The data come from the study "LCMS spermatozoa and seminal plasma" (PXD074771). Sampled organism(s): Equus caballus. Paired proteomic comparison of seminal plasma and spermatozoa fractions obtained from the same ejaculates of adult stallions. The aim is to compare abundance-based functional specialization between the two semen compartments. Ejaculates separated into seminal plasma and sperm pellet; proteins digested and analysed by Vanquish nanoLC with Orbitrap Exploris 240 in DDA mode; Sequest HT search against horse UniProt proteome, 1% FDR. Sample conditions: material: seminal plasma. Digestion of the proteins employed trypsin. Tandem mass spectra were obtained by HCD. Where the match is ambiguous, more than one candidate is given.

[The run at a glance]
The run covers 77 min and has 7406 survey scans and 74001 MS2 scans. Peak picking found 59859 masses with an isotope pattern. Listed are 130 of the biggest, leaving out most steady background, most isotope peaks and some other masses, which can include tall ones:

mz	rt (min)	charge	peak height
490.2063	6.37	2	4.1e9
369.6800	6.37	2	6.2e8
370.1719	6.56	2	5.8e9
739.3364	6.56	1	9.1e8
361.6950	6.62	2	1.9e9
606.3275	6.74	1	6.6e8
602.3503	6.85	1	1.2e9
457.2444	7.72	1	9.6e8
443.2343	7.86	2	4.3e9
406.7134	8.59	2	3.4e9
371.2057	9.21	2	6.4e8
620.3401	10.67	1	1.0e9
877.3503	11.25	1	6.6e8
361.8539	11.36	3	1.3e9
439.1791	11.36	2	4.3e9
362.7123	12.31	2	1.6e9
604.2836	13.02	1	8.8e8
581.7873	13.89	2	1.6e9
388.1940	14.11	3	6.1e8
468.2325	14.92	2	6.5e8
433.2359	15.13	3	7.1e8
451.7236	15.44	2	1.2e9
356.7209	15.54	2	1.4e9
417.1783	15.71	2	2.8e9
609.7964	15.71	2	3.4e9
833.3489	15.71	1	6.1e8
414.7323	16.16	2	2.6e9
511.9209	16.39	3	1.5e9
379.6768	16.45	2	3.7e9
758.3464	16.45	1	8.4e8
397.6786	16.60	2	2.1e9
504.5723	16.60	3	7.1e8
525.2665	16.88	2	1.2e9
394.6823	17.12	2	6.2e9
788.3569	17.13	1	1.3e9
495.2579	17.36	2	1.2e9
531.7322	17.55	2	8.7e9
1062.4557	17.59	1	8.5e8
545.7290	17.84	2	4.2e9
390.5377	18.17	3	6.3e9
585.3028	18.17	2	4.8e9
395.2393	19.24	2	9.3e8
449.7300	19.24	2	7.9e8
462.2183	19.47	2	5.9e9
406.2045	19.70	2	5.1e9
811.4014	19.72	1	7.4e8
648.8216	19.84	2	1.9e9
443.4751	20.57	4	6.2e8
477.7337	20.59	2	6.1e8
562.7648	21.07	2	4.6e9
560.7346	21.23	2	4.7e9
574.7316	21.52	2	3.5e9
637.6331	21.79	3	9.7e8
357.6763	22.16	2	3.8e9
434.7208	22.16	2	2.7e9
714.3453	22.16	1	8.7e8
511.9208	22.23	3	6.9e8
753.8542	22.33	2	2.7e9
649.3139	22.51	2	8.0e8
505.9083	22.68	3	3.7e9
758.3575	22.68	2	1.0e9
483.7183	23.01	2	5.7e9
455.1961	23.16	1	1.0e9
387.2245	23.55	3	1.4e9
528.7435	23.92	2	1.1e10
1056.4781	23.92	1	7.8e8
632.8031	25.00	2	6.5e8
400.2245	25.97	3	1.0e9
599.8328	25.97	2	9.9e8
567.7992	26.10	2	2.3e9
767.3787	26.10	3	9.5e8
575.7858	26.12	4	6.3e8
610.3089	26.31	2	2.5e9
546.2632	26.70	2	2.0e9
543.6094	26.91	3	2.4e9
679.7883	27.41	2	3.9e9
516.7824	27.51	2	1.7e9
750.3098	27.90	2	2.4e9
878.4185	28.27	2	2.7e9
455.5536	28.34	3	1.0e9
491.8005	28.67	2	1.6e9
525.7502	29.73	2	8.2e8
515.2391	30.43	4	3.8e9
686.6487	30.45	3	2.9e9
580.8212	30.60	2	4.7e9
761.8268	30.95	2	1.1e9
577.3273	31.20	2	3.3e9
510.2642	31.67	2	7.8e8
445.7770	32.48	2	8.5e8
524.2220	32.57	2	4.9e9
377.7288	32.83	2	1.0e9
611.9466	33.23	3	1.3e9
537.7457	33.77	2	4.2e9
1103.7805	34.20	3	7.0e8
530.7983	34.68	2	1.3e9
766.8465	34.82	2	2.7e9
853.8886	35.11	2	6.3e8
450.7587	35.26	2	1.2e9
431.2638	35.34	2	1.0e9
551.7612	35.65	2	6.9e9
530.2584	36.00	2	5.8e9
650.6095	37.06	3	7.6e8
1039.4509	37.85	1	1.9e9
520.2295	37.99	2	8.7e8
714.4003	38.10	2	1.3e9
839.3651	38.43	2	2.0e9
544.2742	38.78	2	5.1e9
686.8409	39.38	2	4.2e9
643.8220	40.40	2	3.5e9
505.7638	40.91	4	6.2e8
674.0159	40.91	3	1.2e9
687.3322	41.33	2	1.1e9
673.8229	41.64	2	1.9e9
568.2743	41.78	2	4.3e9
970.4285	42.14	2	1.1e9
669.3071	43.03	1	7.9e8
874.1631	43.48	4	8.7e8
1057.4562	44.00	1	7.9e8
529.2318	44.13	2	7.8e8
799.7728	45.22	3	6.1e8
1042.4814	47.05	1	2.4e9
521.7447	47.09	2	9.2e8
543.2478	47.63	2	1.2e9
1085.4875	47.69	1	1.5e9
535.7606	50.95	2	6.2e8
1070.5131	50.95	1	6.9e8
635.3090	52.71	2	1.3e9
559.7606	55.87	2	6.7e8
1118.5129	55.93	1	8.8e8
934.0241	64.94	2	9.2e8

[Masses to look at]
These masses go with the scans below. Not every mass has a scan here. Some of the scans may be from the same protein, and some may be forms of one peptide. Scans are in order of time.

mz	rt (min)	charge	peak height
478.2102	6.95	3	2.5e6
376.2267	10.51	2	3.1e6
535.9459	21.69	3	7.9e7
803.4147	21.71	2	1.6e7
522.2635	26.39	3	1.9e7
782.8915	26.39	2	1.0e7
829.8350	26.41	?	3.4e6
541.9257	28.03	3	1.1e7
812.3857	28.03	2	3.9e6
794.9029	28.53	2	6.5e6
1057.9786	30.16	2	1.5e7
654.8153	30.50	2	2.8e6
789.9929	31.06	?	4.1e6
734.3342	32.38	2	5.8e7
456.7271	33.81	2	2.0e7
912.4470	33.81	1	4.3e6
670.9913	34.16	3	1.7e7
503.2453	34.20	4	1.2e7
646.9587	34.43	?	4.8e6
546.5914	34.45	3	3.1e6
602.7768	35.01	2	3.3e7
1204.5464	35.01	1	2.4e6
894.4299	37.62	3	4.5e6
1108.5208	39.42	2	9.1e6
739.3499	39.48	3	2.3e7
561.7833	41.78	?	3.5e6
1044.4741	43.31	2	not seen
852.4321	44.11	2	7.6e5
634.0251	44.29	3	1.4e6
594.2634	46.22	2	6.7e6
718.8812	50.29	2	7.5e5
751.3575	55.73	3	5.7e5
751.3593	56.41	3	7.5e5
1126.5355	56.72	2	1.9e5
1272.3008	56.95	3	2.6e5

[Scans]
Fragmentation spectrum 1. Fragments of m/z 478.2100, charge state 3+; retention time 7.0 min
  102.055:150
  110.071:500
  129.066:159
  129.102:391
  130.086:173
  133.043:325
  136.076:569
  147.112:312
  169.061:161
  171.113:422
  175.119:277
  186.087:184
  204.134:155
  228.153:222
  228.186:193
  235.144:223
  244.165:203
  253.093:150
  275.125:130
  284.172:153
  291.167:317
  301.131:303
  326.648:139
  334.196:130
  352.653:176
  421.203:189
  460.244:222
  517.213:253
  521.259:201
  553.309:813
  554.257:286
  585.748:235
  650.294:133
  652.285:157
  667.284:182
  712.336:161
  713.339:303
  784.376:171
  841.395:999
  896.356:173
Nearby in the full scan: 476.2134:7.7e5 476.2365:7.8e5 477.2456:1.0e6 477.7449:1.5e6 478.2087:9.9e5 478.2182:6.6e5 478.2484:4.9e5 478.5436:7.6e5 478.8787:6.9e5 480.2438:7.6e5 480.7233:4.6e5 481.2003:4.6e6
What each peak is: 102.055 (imm. E); 110.071 (imm. H); 129.102 (y1-H2O); 130.086 (y1-NH3); 136.076 (imm. Y); 147.112 (y1); 204.134 (y2); 235.144 (a2); 291.167 (y3); 326.648 (b5^2); 517.213 (y9^2); 521.259 (y5); 585.748 (y10^2); 650.294 (y6); 652.285 (b5); 667.284 (y11^2); 896.356 (y8)
Likeliest peptide: VYHHDMETESGK
Confidence in the match: confident, 99%

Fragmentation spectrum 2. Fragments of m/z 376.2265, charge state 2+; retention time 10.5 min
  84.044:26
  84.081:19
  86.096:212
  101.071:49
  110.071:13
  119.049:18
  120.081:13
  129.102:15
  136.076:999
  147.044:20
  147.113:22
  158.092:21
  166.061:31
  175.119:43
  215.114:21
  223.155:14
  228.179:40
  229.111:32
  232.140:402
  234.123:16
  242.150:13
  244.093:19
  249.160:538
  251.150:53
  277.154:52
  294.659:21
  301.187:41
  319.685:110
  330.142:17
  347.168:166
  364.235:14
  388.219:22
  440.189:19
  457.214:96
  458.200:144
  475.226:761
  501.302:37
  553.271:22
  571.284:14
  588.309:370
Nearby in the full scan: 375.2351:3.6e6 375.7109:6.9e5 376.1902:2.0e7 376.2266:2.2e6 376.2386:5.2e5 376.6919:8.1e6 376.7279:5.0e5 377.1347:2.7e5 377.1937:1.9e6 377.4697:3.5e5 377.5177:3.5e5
What each peak is: 84.081 (imm. K-NH3); 86.096 (imm. L/I); 110.071 (imm. H); 129.102 (y1-H2O); 147.113 (y1); 223.155 (a2); 242.150 (y5-H2O^2); 251.150 (b2); 301.187 (y3); 319.685 (y6^2); 364.235 (b3); 388.219 (y4); 501.302 (y5)
Likeliest peptide: IHLSPGK
Confidence in the match: probable, 90%

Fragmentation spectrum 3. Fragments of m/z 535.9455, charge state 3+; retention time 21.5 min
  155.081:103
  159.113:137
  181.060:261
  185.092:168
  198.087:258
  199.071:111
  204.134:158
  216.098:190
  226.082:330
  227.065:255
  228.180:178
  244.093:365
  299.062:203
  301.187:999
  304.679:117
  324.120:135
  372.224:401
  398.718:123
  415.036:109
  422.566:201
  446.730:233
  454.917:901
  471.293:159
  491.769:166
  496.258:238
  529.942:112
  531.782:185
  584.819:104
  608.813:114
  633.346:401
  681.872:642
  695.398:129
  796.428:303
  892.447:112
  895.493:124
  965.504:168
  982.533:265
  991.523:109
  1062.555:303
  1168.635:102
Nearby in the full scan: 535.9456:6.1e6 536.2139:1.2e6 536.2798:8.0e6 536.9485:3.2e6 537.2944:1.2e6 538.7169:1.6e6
What each peak is: 155.081 (internal PG); 185.092 (internal PS); 204.134 (y2); 216.098 (a2); 226.082 (b2-H2O); 227.065 (b2-NH3); 244.093 (b2); 301.187 (y3); 304.679 (y6^2); 324.120 (b3-NH3); 372.224 (y4); 398.718 (y8^2); 422.566 (y13^3); 454.917 (y14^3); 471.293 (y5); 491.769 (y10^2); 529.942 (prec-H2O^3); 584.819 (y12^2); 633.346 (y13^2); 681.872 (y14^2); 796.428 (y8); 895.493 (y9); 965.504 (y10-NH3); 982.533 (y10); 1168.635 (y12)
Likeliest peptide: QDPPSVSVTSHVAPGK
Confidence in the match: confident, 99%

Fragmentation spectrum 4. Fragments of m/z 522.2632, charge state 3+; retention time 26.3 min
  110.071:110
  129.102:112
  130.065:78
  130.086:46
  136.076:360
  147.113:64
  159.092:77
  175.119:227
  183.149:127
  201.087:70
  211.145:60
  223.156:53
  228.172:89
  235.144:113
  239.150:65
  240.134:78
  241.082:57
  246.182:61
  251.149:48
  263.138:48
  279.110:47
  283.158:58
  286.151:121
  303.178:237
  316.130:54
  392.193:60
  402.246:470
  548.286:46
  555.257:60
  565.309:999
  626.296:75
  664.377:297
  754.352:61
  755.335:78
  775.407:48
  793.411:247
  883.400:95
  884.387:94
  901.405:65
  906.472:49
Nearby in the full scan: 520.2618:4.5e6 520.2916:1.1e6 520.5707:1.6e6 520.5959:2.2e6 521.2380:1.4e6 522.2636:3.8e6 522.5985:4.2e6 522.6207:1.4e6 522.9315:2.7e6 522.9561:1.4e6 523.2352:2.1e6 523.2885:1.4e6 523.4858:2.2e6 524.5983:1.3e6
What each peak is: 136.076 (imm. Y); 159.092 (imm. W); 175.119 (y1); 201.087 (internal EA); 235.144 (internal VY-CO); 239.150 (b2-H2O); 240.134 (b2-NH3); 263.138 (internal VY); 283.158 (y4^2); 286.151 (y2-NH3); 303.178 (y2); 316.130 (internal WE); 402.246 (y3); 548.286 (y4-NH3); 555.257 (b4-NH3); 565.309 (y4); 626.296 (b5-NH3); 664.377 (y5); 754.352 (b6-H2O); 755.335 (b6-NH3); 775.407 (y6-H2O); 883.400 (b7-H2O); 884.387 (b7-NH3); 901.405 (b7)
Likeliest peptide: QKWEAEEVYVQR
Confidence in the match: confident, 99%

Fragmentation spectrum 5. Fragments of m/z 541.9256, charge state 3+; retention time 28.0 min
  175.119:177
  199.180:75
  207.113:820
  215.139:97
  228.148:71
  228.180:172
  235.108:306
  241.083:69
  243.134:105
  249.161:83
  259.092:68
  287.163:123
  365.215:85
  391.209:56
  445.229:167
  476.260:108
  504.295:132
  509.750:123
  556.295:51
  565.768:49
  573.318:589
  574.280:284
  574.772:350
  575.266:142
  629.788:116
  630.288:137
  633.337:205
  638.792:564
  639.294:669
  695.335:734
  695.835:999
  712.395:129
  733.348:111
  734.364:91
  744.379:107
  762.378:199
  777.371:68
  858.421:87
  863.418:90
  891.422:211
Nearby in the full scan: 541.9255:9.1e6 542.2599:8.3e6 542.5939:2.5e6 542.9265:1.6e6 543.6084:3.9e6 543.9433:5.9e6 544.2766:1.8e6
What each peak is: 175.119 (y1); 207.113 (a2); 215.139 (internal LE-CO); 235.108 (b2); 241.083 (internal EE-H2O); 243.134 (internal LE); 259.092 (internal EE); 365.215 (y6^2); 445.229 (y7^2); 509.750 (y8^2); 629.788 (y10-H2O^2); 630.288 (y10-H2O^2+i); 638.792 (y10^2); 639.294 (y10^2+i); 695.335 (y11^2); 695.835 (y11^2+i); 712.395 (y6-NH3)
Likeliest peptide: AYLEEEC[Carbamidomethyl]PGMLRR
Confidence in the match: confident, 99%

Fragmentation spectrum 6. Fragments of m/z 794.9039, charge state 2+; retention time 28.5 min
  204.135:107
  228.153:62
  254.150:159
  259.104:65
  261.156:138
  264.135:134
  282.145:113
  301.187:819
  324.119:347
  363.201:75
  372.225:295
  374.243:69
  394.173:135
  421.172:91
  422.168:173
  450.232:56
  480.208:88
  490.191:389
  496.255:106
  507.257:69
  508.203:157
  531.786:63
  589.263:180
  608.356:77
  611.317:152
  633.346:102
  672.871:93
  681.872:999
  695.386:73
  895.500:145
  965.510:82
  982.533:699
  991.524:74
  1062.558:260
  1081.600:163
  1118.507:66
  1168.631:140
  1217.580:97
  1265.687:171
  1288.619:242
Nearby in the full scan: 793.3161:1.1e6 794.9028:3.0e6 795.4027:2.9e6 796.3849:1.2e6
Compared with scan 3, the neutral mass is about 17.02 Da lighter. Recurring here: scan 3's y2, y3, y4, y9, y10, y12, y13^2 and y14^2.
What each peak is: 204.135 (y2); 264.135 (internal PPS-H2O); 282.145 (internal PPS); 301.187 (y3); 324.119 (b3); 372.225 (y4); 421.172 (b4); 480.208 (a5); 490.191 (b5-H2O); 508.203 (b5); 589.263 (b6-H2O); 608.356 (y6); 633.346 (y13^2); 672.871 (y14-H2O^2); 681.872 (y14^2); 695.386 (y7); 895.500 (y9); 965.510 (y10-NH3); 982.533 (y10); 1081.600 (y11); 1118.507 (b11); 1168.631 (y12); 1217.580 (b12); 1265.687 (y13); 1288.619 (b13)
Likeliest peptide: [Gln->pyro-Glu]-QDPPSVSVTSHVAPGK
Confidence in the match: confident, 99%

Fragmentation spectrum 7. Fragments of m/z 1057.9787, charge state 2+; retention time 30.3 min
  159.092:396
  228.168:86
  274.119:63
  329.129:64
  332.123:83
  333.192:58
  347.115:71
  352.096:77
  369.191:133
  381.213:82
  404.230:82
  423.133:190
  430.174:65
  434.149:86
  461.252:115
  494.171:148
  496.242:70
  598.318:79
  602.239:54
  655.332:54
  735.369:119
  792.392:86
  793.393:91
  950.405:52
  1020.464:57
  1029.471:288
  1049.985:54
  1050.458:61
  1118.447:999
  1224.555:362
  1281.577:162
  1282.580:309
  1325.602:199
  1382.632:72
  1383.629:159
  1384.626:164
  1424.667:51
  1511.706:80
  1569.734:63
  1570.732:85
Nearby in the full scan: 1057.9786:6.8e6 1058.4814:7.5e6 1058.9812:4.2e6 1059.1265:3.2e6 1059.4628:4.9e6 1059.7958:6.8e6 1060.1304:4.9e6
What each peak is: none
Likeliest peptide: unassigned

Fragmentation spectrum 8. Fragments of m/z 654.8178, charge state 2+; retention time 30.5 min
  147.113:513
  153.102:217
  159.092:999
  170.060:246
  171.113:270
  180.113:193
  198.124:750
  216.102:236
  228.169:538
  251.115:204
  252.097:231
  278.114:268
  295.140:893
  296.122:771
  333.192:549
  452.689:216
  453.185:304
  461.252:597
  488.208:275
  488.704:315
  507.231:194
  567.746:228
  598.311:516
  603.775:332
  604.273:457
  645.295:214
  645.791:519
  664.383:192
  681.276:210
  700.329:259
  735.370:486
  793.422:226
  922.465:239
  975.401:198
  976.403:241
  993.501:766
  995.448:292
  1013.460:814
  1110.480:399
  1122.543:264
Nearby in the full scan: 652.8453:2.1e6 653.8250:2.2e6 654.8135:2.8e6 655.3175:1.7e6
What each peak is: 159.092 (imm. W); 664.383 (y5); 793.422 (y6); 922.465 (y7); 993.501 (y8); 1122.543 (y9)
Likeliest peptide: WEAEEVYVQR
Confidence in the match: confident, 99%

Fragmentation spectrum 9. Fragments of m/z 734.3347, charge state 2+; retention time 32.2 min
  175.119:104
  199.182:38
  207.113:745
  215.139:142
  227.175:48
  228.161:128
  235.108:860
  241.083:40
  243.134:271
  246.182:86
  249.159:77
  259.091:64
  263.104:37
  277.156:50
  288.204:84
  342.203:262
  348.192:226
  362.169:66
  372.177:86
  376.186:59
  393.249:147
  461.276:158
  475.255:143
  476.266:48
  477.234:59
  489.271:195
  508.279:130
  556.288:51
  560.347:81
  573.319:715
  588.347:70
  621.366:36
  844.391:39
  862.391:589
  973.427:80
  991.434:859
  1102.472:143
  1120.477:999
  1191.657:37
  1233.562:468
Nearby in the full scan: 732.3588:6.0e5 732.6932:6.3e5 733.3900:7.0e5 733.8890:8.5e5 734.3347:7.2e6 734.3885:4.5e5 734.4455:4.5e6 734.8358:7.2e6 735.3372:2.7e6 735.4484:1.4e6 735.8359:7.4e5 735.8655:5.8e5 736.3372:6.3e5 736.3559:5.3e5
What each peak is: 175.119 (y1); 207.113 (a2); 215.139 (internal LE-CO); 235.108 (b2); 241.083 (internal EE-H2O); 243.134 (internal LE); 249.159 (internal YL-CO); 259.091 (internal EE); 277.156 (internal YL); 288.204 (y2); 348.192 (b3); 372.177 (internal LEE); 476.266 (y4); 477.234 (b4); 556.288 (y5-NH3); 573.319 (y5); 862.391 (y7); 973.427 (y8-H2O); 991.434 (y8); 1102.472 (y9-H2O); 1120.477 (y9); 1233.562 (y10)
Likeliest peptide: AYLEEEC[Carbamidomethyl]PGMLR
Confidence in the match: confident, 99%

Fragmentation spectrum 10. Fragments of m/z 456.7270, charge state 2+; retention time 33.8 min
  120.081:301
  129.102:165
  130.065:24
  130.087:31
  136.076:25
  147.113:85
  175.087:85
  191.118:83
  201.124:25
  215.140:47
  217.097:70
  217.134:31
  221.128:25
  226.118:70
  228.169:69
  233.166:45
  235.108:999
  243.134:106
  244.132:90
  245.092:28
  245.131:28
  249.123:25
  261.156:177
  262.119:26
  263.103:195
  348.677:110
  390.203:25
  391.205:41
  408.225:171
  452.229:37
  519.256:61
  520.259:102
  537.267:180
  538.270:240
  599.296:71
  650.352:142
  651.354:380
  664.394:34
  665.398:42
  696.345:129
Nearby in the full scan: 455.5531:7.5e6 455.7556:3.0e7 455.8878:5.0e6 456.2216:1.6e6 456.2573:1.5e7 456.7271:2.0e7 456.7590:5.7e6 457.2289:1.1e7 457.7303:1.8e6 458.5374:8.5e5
What each peak is: 120.081 (imm. F); 129.102 (y1-H2O); 130.087 (y1-NH3); 147.113 (y1); 215.140 (internal IE-CO); 235.108 (a2); 243.134 (internal IE); 244.132 (y2-NH3); 245.092 (b2-H2O); 261.156 (y2); 262.119 (internal FN); 263.103 (b2); 390.203 (internal FIE); 408.225 (y3); 519.256 (y4-H2O); 537.267 (y4); 650.352 (y5)
Likeliest peptide: DFIEFNK
Confidence in the match: confident, 99%

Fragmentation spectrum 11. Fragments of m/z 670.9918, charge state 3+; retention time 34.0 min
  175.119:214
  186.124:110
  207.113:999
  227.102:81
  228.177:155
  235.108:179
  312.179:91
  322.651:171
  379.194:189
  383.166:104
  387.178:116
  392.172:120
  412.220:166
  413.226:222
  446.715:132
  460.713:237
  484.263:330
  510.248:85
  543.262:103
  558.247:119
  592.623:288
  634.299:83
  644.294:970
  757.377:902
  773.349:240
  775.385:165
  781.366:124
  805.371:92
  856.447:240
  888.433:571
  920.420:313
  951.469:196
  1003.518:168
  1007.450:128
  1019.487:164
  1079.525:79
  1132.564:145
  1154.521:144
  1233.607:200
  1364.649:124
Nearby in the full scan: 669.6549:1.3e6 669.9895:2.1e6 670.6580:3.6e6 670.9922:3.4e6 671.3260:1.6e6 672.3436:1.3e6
What each peak is: 175.119 (y1); 383.166 (b3-H2O); 392.172 (b7^2); 558.247 (b10^2); 634.299 (y5); 781.366 (y6); 951.469 (y8); 1079.525 (y9)
Likeliest peptide: DREGSHTFQGLFGC[Carbamidomethyl]ELR selected as M+2
Confidence in the match: probable, 90%

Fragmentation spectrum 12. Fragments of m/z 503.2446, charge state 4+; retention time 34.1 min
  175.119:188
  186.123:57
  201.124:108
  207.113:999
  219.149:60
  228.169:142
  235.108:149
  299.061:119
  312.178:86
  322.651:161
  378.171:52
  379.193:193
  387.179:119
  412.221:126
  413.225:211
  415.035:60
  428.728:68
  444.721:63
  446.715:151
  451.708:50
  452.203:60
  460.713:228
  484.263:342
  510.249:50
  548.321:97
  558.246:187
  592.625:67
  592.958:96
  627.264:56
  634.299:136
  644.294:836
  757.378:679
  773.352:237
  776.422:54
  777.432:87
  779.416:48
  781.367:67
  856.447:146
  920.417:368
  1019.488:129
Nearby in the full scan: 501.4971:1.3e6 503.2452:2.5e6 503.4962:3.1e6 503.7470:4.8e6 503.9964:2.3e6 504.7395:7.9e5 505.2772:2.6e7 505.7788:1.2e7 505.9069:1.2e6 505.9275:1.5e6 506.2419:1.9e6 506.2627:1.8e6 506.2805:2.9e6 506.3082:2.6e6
What each peak is: 175.119 (y1); 558.246 (b10^2); 634.299 (y5); 781.367 (y6)
Likeliest peptide: DREGSHTFQGLFGC[Carbamidomethyl]ELR selected as M+1
Confidence in the match: likely, 75%
Close rivals: something unlisted (unlikely, 25%)

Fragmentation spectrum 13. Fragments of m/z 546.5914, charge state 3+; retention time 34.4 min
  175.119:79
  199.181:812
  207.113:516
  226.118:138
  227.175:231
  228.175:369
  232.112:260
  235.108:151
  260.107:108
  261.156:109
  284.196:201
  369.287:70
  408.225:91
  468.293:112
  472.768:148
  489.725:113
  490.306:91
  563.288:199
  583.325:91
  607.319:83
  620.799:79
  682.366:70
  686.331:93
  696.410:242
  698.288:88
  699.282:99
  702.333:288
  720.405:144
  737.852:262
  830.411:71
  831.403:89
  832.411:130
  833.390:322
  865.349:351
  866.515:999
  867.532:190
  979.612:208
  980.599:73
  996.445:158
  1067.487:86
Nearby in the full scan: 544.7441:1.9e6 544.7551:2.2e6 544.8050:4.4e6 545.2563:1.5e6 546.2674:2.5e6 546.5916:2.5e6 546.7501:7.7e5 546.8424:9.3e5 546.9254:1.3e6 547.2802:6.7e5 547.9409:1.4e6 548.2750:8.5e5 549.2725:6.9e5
What each peak is: 207.113 (a2); 235.108 (b2); 261.156 (y2); 408.225 (y3); 563.288 (y9^2); 620.799 (y10^2); 702.333 (y11^2); 737.852 (y12^2)
Likeliest peptide: YAYDGRDFIEFNK
Confidence in the match: confident, 99%

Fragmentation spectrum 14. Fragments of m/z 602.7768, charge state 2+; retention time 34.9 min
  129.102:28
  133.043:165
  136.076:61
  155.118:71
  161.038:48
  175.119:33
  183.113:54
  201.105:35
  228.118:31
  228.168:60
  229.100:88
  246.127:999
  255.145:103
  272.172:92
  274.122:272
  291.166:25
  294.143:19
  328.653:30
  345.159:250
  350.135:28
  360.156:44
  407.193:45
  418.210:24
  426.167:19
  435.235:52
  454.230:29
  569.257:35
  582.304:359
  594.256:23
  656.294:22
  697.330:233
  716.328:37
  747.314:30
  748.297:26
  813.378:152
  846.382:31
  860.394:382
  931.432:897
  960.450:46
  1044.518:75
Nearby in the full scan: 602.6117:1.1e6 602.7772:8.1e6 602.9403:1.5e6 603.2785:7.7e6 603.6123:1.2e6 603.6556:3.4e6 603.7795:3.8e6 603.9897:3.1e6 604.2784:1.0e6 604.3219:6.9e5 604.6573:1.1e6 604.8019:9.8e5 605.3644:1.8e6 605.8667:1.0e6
What each peak is: 133.043 (a1); 136.076 (imm. Y); 175.119 (y1); 246.127 (a2); 255.145 (y2-NH3); 272.172 (y2); 274.122 (b2); 345.159 (b3); 350.135 (internal AYD); 418.210 (y3-NH3); 426.167 (internal YDF); 435.235 (y3); 582.304 (y4); 697.330 (y5); 860.394 (y6); 931.432 (y7); 1044.518 (y8)
Likeliest peptide: C[Carbamidomethyl]LAYDFYPR
Confidence in the match: confident, 99%

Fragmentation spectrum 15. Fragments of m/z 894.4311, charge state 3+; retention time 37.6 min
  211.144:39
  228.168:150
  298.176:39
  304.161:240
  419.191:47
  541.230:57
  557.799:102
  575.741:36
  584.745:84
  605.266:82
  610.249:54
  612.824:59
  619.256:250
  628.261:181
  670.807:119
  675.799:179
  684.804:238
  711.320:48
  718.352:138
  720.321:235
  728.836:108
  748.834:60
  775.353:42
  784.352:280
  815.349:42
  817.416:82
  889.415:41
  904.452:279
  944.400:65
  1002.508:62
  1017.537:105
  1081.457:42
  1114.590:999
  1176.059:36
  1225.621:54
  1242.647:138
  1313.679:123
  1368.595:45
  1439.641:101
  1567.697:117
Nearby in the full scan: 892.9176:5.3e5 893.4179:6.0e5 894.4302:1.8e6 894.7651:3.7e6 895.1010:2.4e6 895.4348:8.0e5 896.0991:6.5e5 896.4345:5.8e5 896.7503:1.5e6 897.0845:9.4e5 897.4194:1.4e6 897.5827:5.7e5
What each peak is: 211.144 (internal PL); 298.176 (internal PLS); 304.161 (y2); 419.191 (b4); 541.230 (b9^2); 557.799 (y9^2); 575.741 (b10-H2O^2); 584.745 (b10^2); 605.266 (y4); 612.824 (y10-H2O^2); 619.256 (b11-H2O^2); 628.261 (b11^2); 675.799 (b12-H2O^2); 684.804 (b12^2); 711.320 (b13-H2O^2); 718.352 (y5); 720.321 (b13^2); 775.353 (b14-H2O^2); 784.352 (b14^2); 815.349 (b7); 817.416 (y6); 889.415 (b16^2); 904.452 (y7); 944.400 (b8); 1017.537 (y8); 1081.457 (b9); 1114.590 (y9); 1225.621 (y10-NH3); 1242.647 (y10); 1313.679 (y11); 1368.595 (b12); 1439.641 (b13); 1567.697 (b14)
Likeliest peptide: APYSC[Carbamidomethyl]HVEHSSLAQPLSVLWDER
Confidence in the match: confident, 99%

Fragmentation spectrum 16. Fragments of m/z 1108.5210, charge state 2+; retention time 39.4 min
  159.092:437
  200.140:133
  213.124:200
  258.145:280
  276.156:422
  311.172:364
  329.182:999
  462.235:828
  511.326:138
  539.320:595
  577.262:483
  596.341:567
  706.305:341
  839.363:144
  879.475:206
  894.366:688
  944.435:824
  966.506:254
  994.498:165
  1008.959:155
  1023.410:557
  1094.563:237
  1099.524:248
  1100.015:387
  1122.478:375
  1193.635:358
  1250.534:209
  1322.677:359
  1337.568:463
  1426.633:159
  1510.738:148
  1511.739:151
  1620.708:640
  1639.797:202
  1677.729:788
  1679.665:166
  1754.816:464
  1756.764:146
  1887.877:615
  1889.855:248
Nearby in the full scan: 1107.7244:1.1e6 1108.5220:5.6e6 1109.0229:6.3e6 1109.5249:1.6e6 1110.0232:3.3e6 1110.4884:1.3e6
What each peak is: 159.092 (imm. W); 200.140 (b2); 258.145 (y2-H2O); 276.156 (y2); 311.172 (b3-H2O); 329.182 (b3); 462.235 (y3); 511.326 (a5); 539.320 (b5); 577.262 (y4); 596.341 (b6); 706.305 (y5); 839.363 (y14^2); 879.475 (b8); 894.366 (y7); 944.435 (y16^2); 966.506 (b9); 1008.959 (y17^2); 1023.410 (y8); 1094.563 (b10); 1099.524 (prec-H2O^2); 1100.015 (prec-NH3^2); 1122.478 (y9); 1193.635 (b11); 1250.534 (y10); 1322.677 (b12); 1337.568 (y11); 1510.738 (b14); 1511.739 (b14+i); 1620.708 (y13); 1677.729 (y14); 1754.816 (b16); 1887.877 (y16)
Likeliest peptide: KAEPLGPWSQVEGMEDWEK
Confidence in the match: confident, 99%

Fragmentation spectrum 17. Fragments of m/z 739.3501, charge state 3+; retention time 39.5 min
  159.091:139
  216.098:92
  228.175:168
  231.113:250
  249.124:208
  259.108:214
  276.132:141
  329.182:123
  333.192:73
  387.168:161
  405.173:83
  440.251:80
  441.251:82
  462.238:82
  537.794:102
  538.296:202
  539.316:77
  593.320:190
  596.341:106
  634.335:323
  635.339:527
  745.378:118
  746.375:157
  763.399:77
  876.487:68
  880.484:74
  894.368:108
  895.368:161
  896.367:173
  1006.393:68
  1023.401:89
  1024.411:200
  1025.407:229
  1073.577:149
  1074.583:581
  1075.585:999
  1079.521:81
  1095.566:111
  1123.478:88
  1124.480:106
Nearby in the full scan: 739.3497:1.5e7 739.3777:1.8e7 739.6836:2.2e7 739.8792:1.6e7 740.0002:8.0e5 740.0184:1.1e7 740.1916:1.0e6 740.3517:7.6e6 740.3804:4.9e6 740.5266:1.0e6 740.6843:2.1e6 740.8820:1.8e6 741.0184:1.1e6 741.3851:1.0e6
The same neutral mass as scan 16, at another charge and at about the same time. Shared peaks include scan 16's b3, b5, b6, y3, y7 and y8.
What each peak is: 159.091 (imm. W); 329.182 (b3); 462.238 (y3); 539.316 (b5); 596.341 (b6); 894.368 (y7); 1006.393 (y8-NH3); 1023.401 (y8)
Likeliest peptide: KAEPLGPWSQVEGMEDWEK
Confidence in the match: probable, 90%

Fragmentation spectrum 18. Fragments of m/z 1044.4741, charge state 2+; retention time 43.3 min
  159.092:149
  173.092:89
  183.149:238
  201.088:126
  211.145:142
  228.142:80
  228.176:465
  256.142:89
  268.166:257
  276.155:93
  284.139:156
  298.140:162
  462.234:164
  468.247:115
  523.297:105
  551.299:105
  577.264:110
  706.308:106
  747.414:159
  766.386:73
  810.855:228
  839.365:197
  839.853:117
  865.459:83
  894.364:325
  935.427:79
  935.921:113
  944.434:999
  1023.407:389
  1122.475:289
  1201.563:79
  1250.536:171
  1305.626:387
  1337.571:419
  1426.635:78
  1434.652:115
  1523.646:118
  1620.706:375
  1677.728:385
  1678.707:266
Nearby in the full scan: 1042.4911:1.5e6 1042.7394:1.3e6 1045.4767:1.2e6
Against scan 16, the neutral mass is about 128.09 Da lighter. The peaks in common include scan 16's y8, y9, y10, y11, y13, y14, y14^2 and y16^2. Shifted by that mass: scan 16's b3 to 201.088 (b2 here), b6 to 468.247 (b5 here).
What each peak is: 159.092 (imm. W); 173.092 (a2); 183.149 (internal PL-CO); 201.088 (b2); 211.145 (internal PL); 256.142 (internal PW-CO); 268.166 (internal PLG); 276.155 (y2); 284.139 (internal PW); 298.140 (b3); 462.234 (y3); 468.247 (b5); 551.299 (internal PLGPW); 577.264 (y4); 706.308 (y5); 810.855 (y13^2); 839.365 (y14^2); 894.364 (y7); 935.427 (y16-H2O^2); 935.921 (y16-NH3^2); 944.434 (y16^2); 1023.407 (y8); 1122.475 (y9); 1250.536 (y10); 1337.571 (y11); 1523.646 (y12); 1620.706 (y13); 1677.728 (y14)
Likeliest peptide: AEPLGPWSQVEGMEDWEK
Confidence in the match: confident, 99%

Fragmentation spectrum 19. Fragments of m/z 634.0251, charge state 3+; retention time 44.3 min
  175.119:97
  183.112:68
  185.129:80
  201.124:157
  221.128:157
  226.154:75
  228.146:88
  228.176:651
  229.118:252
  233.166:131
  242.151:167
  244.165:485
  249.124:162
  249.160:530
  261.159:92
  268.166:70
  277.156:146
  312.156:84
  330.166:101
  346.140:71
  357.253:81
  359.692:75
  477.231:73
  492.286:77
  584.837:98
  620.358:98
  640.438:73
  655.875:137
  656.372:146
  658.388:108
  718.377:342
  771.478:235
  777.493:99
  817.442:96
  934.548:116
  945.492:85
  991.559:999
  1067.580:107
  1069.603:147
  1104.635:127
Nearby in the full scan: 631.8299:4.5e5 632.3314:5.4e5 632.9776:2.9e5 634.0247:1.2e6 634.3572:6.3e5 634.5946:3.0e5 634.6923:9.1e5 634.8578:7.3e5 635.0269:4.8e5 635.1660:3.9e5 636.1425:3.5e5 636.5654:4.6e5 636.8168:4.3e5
What each peak is: 201.124 (a2); 226.154 (y2-H2O); 229.118 (b2); 242.151 (internal AAV); 244.165 (y2); 312.156 (b3-H2O); 330.166 (b3); 357.253 (y3); 477.231 (b4); 584.837 (y10^2); 620.358 (y11^2); 640.438 (y6); 655.875 (y12^2); 656.372 (y12^2+i); 777.493 (y7); 1069.603 (y9)
Likeliest peptide: LDTFIAAVYEHAVILPK
Confidence in the match: confident, 99%

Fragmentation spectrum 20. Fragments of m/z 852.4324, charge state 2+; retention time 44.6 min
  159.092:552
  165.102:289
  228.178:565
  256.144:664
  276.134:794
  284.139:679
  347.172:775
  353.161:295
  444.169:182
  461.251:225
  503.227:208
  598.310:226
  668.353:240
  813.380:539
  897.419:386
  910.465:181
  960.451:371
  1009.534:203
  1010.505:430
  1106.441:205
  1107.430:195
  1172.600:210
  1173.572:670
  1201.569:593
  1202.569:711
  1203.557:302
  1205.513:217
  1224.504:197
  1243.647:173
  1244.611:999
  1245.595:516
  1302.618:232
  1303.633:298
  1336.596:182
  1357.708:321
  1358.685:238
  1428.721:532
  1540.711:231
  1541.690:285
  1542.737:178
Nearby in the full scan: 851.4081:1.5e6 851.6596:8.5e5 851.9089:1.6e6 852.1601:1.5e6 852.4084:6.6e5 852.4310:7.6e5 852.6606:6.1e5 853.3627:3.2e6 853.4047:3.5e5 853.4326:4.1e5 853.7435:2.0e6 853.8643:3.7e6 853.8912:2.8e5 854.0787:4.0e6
What each peak is: 276.134 (b2); 347.172 (b3); 668.353 (y5); 897.419 (y7); 1010.505 (y8); 1173.572 (y9); 1244.611 (y10); 1357.708 (y11); 1428.721 (y12)
Likeliest peptide: FQAIAYLNDQAFFR
Confidence in the match: confident, 99%

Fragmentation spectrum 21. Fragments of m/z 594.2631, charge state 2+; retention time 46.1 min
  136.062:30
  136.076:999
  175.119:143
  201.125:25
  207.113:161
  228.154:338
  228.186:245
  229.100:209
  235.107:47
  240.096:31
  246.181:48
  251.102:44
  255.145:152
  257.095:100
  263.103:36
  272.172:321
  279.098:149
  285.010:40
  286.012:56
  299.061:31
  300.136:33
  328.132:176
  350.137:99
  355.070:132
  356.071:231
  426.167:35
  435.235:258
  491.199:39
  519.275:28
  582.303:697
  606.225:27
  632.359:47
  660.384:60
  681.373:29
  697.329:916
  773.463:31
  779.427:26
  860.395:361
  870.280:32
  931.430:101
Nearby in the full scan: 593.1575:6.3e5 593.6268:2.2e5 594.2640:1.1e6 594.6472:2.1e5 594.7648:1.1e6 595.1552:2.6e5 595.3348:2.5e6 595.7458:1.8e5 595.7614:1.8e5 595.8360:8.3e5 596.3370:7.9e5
Compared with scan 14, this peptide measures about 17.03 Da lighter. The peaks in common include scan 14's y1, y2, y3, y4, y5, y6 and y7. Shifted by that mass: that scan's b2 to 257.095, b3 to 328.132.
What each peak is: 136.076 (imm. Y); 175.119 (y1); 207.113 (internal AY-CO); 229.100 (a2); 235.107 (internal AY); 251.102 (internal YD-CO); 255.145 (y2-NH3); 257.095 (b2); 263.103 (internal DF); 272.172 (y2); 279.098 (internal YD); 300.136 (a3); 328.132 (b3); 350.137 (internal AYD); 426.167 (internal YDF); 435.235 (y3); 491.199 (b4); 582.303 (y4); 606.225 (b5); 697.329 (y5); 860.395 (y6); 931.430 (y7)
Likeliest peptide: C[Pyro-carbamidomethyl]LAYDFYPR
Confidence in the match: likely, 75%
Close rivals: something unlisted (unlikely, 25%)

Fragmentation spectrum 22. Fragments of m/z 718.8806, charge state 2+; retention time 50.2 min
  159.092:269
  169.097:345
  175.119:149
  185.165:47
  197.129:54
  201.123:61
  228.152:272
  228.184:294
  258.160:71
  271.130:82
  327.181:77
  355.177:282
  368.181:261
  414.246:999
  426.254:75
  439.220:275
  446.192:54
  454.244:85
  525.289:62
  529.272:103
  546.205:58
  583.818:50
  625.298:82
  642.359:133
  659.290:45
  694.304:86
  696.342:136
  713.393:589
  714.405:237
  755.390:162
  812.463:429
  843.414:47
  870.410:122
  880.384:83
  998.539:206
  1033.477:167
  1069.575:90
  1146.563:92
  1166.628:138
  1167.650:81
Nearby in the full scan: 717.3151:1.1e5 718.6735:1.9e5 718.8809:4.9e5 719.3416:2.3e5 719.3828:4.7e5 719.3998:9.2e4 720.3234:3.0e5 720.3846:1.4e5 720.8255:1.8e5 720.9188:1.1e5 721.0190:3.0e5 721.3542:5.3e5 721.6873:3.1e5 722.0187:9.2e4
What each peak is: 159.092 (imm. W); 169.097 (internal PA); 175.119 (y1); 271.130 (b2); 355.177 (internal PAW); 368.181 (b3); 414.246 (y4); 439.220 (b4); 454.244 (internal PAWV); 529.272 (y5); 583.818 (y11^2); 625.298 (b5); 642.359 (y6); 713.393 (y7); 812.463 (y8); 998.539 (y9); 1069.575 (y10); 1166.628 (y11)
Likeliest peptide: [Formyl]-EIPAWVALDPAAR
Confidence in the match: probable, 90%

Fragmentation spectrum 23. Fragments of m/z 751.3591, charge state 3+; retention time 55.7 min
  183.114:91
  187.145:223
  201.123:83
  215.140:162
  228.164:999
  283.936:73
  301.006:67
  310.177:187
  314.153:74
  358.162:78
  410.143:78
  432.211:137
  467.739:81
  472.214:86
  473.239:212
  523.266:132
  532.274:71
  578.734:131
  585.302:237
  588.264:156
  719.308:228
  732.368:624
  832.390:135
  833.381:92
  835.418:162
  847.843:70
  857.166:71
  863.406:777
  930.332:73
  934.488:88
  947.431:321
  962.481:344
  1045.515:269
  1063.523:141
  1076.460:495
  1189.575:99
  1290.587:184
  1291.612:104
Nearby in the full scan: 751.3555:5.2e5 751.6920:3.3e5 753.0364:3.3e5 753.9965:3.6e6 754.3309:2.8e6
What each peak is: 183.114 (internal VT-H2O); 187.145 (internal TL-CO); 201.123 (internal VT); 215.140 (internal TL); 310.177 (y2); 358.162 (internal EDI); 432.211 (b7^2); 472.214 (b4); 473.239 (y3); 523.266 (b9-H2O^2); 532.274 (b9^2); 585.302 (b5); 588.264 (y4); 719.308 (y5); 732.368 (b6); 832.390 (y6); 835.418 (a7); 863.406 (b7); 934.488 (a8); 947.431 (y7); 962.481 (b8); 1045.515 (b9-H2O); 1063.523 (b9); 1076.460 (y8); 1290.587 (y10)
Likeliest peptide: AREDIFMVTLEDIMDYYK
Confidence in the match: confident, 99%

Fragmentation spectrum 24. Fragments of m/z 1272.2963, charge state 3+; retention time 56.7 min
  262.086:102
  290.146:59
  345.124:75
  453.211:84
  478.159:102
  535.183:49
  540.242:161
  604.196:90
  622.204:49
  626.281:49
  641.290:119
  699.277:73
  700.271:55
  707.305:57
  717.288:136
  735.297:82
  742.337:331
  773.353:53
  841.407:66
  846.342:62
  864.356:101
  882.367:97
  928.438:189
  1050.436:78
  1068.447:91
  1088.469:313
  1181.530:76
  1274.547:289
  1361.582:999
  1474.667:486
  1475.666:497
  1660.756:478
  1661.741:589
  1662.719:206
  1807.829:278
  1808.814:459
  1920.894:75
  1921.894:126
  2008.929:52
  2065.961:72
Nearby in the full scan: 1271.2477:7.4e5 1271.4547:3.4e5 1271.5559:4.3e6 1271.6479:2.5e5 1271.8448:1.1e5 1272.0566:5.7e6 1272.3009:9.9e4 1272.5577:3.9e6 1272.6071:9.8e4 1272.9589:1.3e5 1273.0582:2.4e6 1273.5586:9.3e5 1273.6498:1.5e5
What each peak is: none
Likeliest peptide: unknown
A peptide near this m/z would explain some peaks: C[Carbamidomethyl]TTDGSLFWISWC[Carbamidomethyl]SVTTSYDR [z=2] - 262.086 (b2); 290.146 (y2); 453.211 (y3); 478.159 (b4); 535.183 (b5); 540.242 (y4); 641.290 (y5); 735.297 (b7); 742.337 (y6); 841.407 (y7); 882.367 (b8); 928.438 (y8); 1068.447 (b9); 1088.469 (y9); 1181.530 (b10); 1274.547 (y10); 1361.582 (y11); 1474.667 (y12); 1920.894 (y15)

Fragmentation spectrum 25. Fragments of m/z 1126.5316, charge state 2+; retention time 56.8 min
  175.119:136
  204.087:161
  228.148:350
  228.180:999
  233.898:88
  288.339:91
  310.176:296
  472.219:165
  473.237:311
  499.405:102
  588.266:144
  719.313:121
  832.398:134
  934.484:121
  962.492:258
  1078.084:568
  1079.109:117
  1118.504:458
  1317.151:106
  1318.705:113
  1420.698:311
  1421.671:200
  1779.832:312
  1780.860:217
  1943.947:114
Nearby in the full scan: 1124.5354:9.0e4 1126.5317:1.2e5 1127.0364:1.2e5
The same neutral mass as scan 23, in a different charge state. The peaks in common include that scan's b4, b8, y2, y3, y4, y5 and y6.
What each peak is: 228.148 (b2); 310.176 (y2); 472.219 (b4); 473.237 (y3); 588.266 (y4); 719.313 (y5); 832.398 (y6); 934.484 (a8); 962.492 (b8); 1420.698 (b12); 1779.832 (b15); 1780.860 (y14)
Likeliest peptide: AREDIFMVTLEDIMDYYK
Confidence in the match: probable, 90%

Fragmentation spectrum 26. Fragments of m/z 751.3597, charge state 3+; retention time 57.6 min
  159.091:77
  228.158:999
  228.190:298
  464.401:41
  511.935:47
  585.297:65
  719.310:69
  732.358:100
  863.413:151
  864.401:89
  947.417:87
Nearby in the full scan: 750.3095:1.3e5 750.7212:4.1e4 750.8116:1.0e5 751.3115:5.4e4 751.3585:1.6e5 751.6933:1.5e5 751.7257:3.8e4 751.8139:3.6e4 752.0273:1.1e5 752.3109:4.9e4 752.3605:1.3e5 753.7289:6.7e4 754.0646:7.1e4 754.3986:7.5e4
The same precursor as scan 23, but 2 min later. Recurring here: scan 23's b5, b6, b7, y5 and y7.
What each peak is: 585.297 (b5); 719.310 (y5); 732.358 (b6); 863.413 (b7); 947.417 (y7)
Likeliest peptide: AREDIFMVTLEDIMDYYK
Confidence in the match: probable, 90%

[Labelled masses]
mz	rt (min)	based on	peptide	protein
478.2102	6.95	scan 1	VYHHDMETESGK	VNN1
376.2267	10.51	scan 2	IHLSPGK	VNN1
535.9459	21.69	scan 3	QDPPSVSVTSHVAPGK	AZGP1
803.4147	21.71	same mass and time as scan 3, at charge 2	QDPPSVSVTSHVAPGK	AZGP1
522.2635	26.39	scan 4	QKWEAEEVYVQR	AZGP1
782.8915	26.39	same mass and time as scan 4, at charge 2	QKWEAEEVYVQR	AZGP1
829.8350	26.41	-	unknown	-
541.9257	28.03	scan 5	AYLEEEC[Carbamidomethyl]PGMLRR	AZGP1
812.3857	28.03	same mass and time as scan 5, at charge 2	AYLEEEC[Carbamidomethyl]PGMLRR	AZGP1
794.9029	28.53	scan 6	[Gln->pyro-Glu]-QDPPSVSVTSHVAPGK	AZGP1
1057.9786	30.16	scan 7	unknown	-
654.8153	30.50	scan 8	WEAEEVYVQR	AZGP1
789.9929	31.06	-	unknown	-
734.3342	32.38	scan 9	AYLEEEC[Carbamidomethyl]PGMLR	AZGP1
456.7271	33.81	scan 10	DFIEFNK	AZGP1
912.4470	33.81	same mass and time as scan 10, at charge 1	DFIEFNK	AZGP1
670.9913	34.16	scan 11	DREGSHTFQGLFGC[Carbamidomethyl]ELR selected as M+2	AZGP1
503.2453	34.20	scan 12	DREGSHTFQGLFGC[Carbamidomethyl]ELR selected as M+1 (uncertain)	AZGP1, if the peptide is right
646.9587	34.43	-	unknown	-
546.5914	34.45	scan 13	YAYDGRDFIEFNK	AZGP1
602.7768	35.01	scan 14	C[Carbamidomethyl]LAYDFYPR	AZGP1
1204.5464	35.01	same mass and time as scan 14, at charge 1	C[Carbamidomethyl]LAYDFYPR	AZGP1
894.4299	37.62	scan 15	APYSC[Carbamidomethyl]HVEHSSLAQPLSVLWDER	AZGP1
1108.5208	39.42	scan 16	KAEPLGPWSQVEGMEDWEK	AZGP1
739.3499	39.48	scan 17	KAEPLGPWSQVEGMEDWEK	AZGP1
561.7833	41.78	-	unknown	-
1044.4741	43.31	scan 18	AEPLGPWSQVEGMEDWEK	AZGP1
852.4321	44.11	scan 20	FQAIAYLNDQAFFR	AZGP1
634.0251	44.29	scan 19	LDTFIAAVYEHAVILPK	VNN1
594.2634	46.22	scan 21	C[Pyro-carbamidomethyl]LAYDFYPR (uncertain)	AZGP1, if the peptide is right
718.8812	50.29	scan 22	[Formyl]-EIPAWVALDPAAR	AZGP1
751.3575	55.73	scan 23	AREDIFMVTLEDIMDYYK	AZGP1
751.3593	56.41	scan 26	AREDIFMVTLEDIMDYYK	AZGP1
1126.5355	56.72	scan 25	AREDIFMVTLEDIMDYYK	AZGP1
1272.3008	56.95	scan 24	unknown	-

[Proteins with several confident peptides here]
- Scans 1, 2 and 19: 3 peptides of Vanin 2 (VNN1, A0A5F5Q314). These scans cover residues 23-39, 287-298 and 449-455 of its 517 residues.
- Scans 3, 4, 5, 6, 8, 9, 10, 11, 13, 14, 15, 16, 17, 18, 20, 22, 23, 25 and 26: 15 peptides of Zinc-alpha-2-glycoprotein (AZGP1, A0A3Q2I8Y6). These scans cover residues 72-85, 92-110, 117-151, 162-187, 191-202, 205-217, 229-244, 250-258 and 301-323 of its 337 residues. Scans 12 and 21 may belong here too.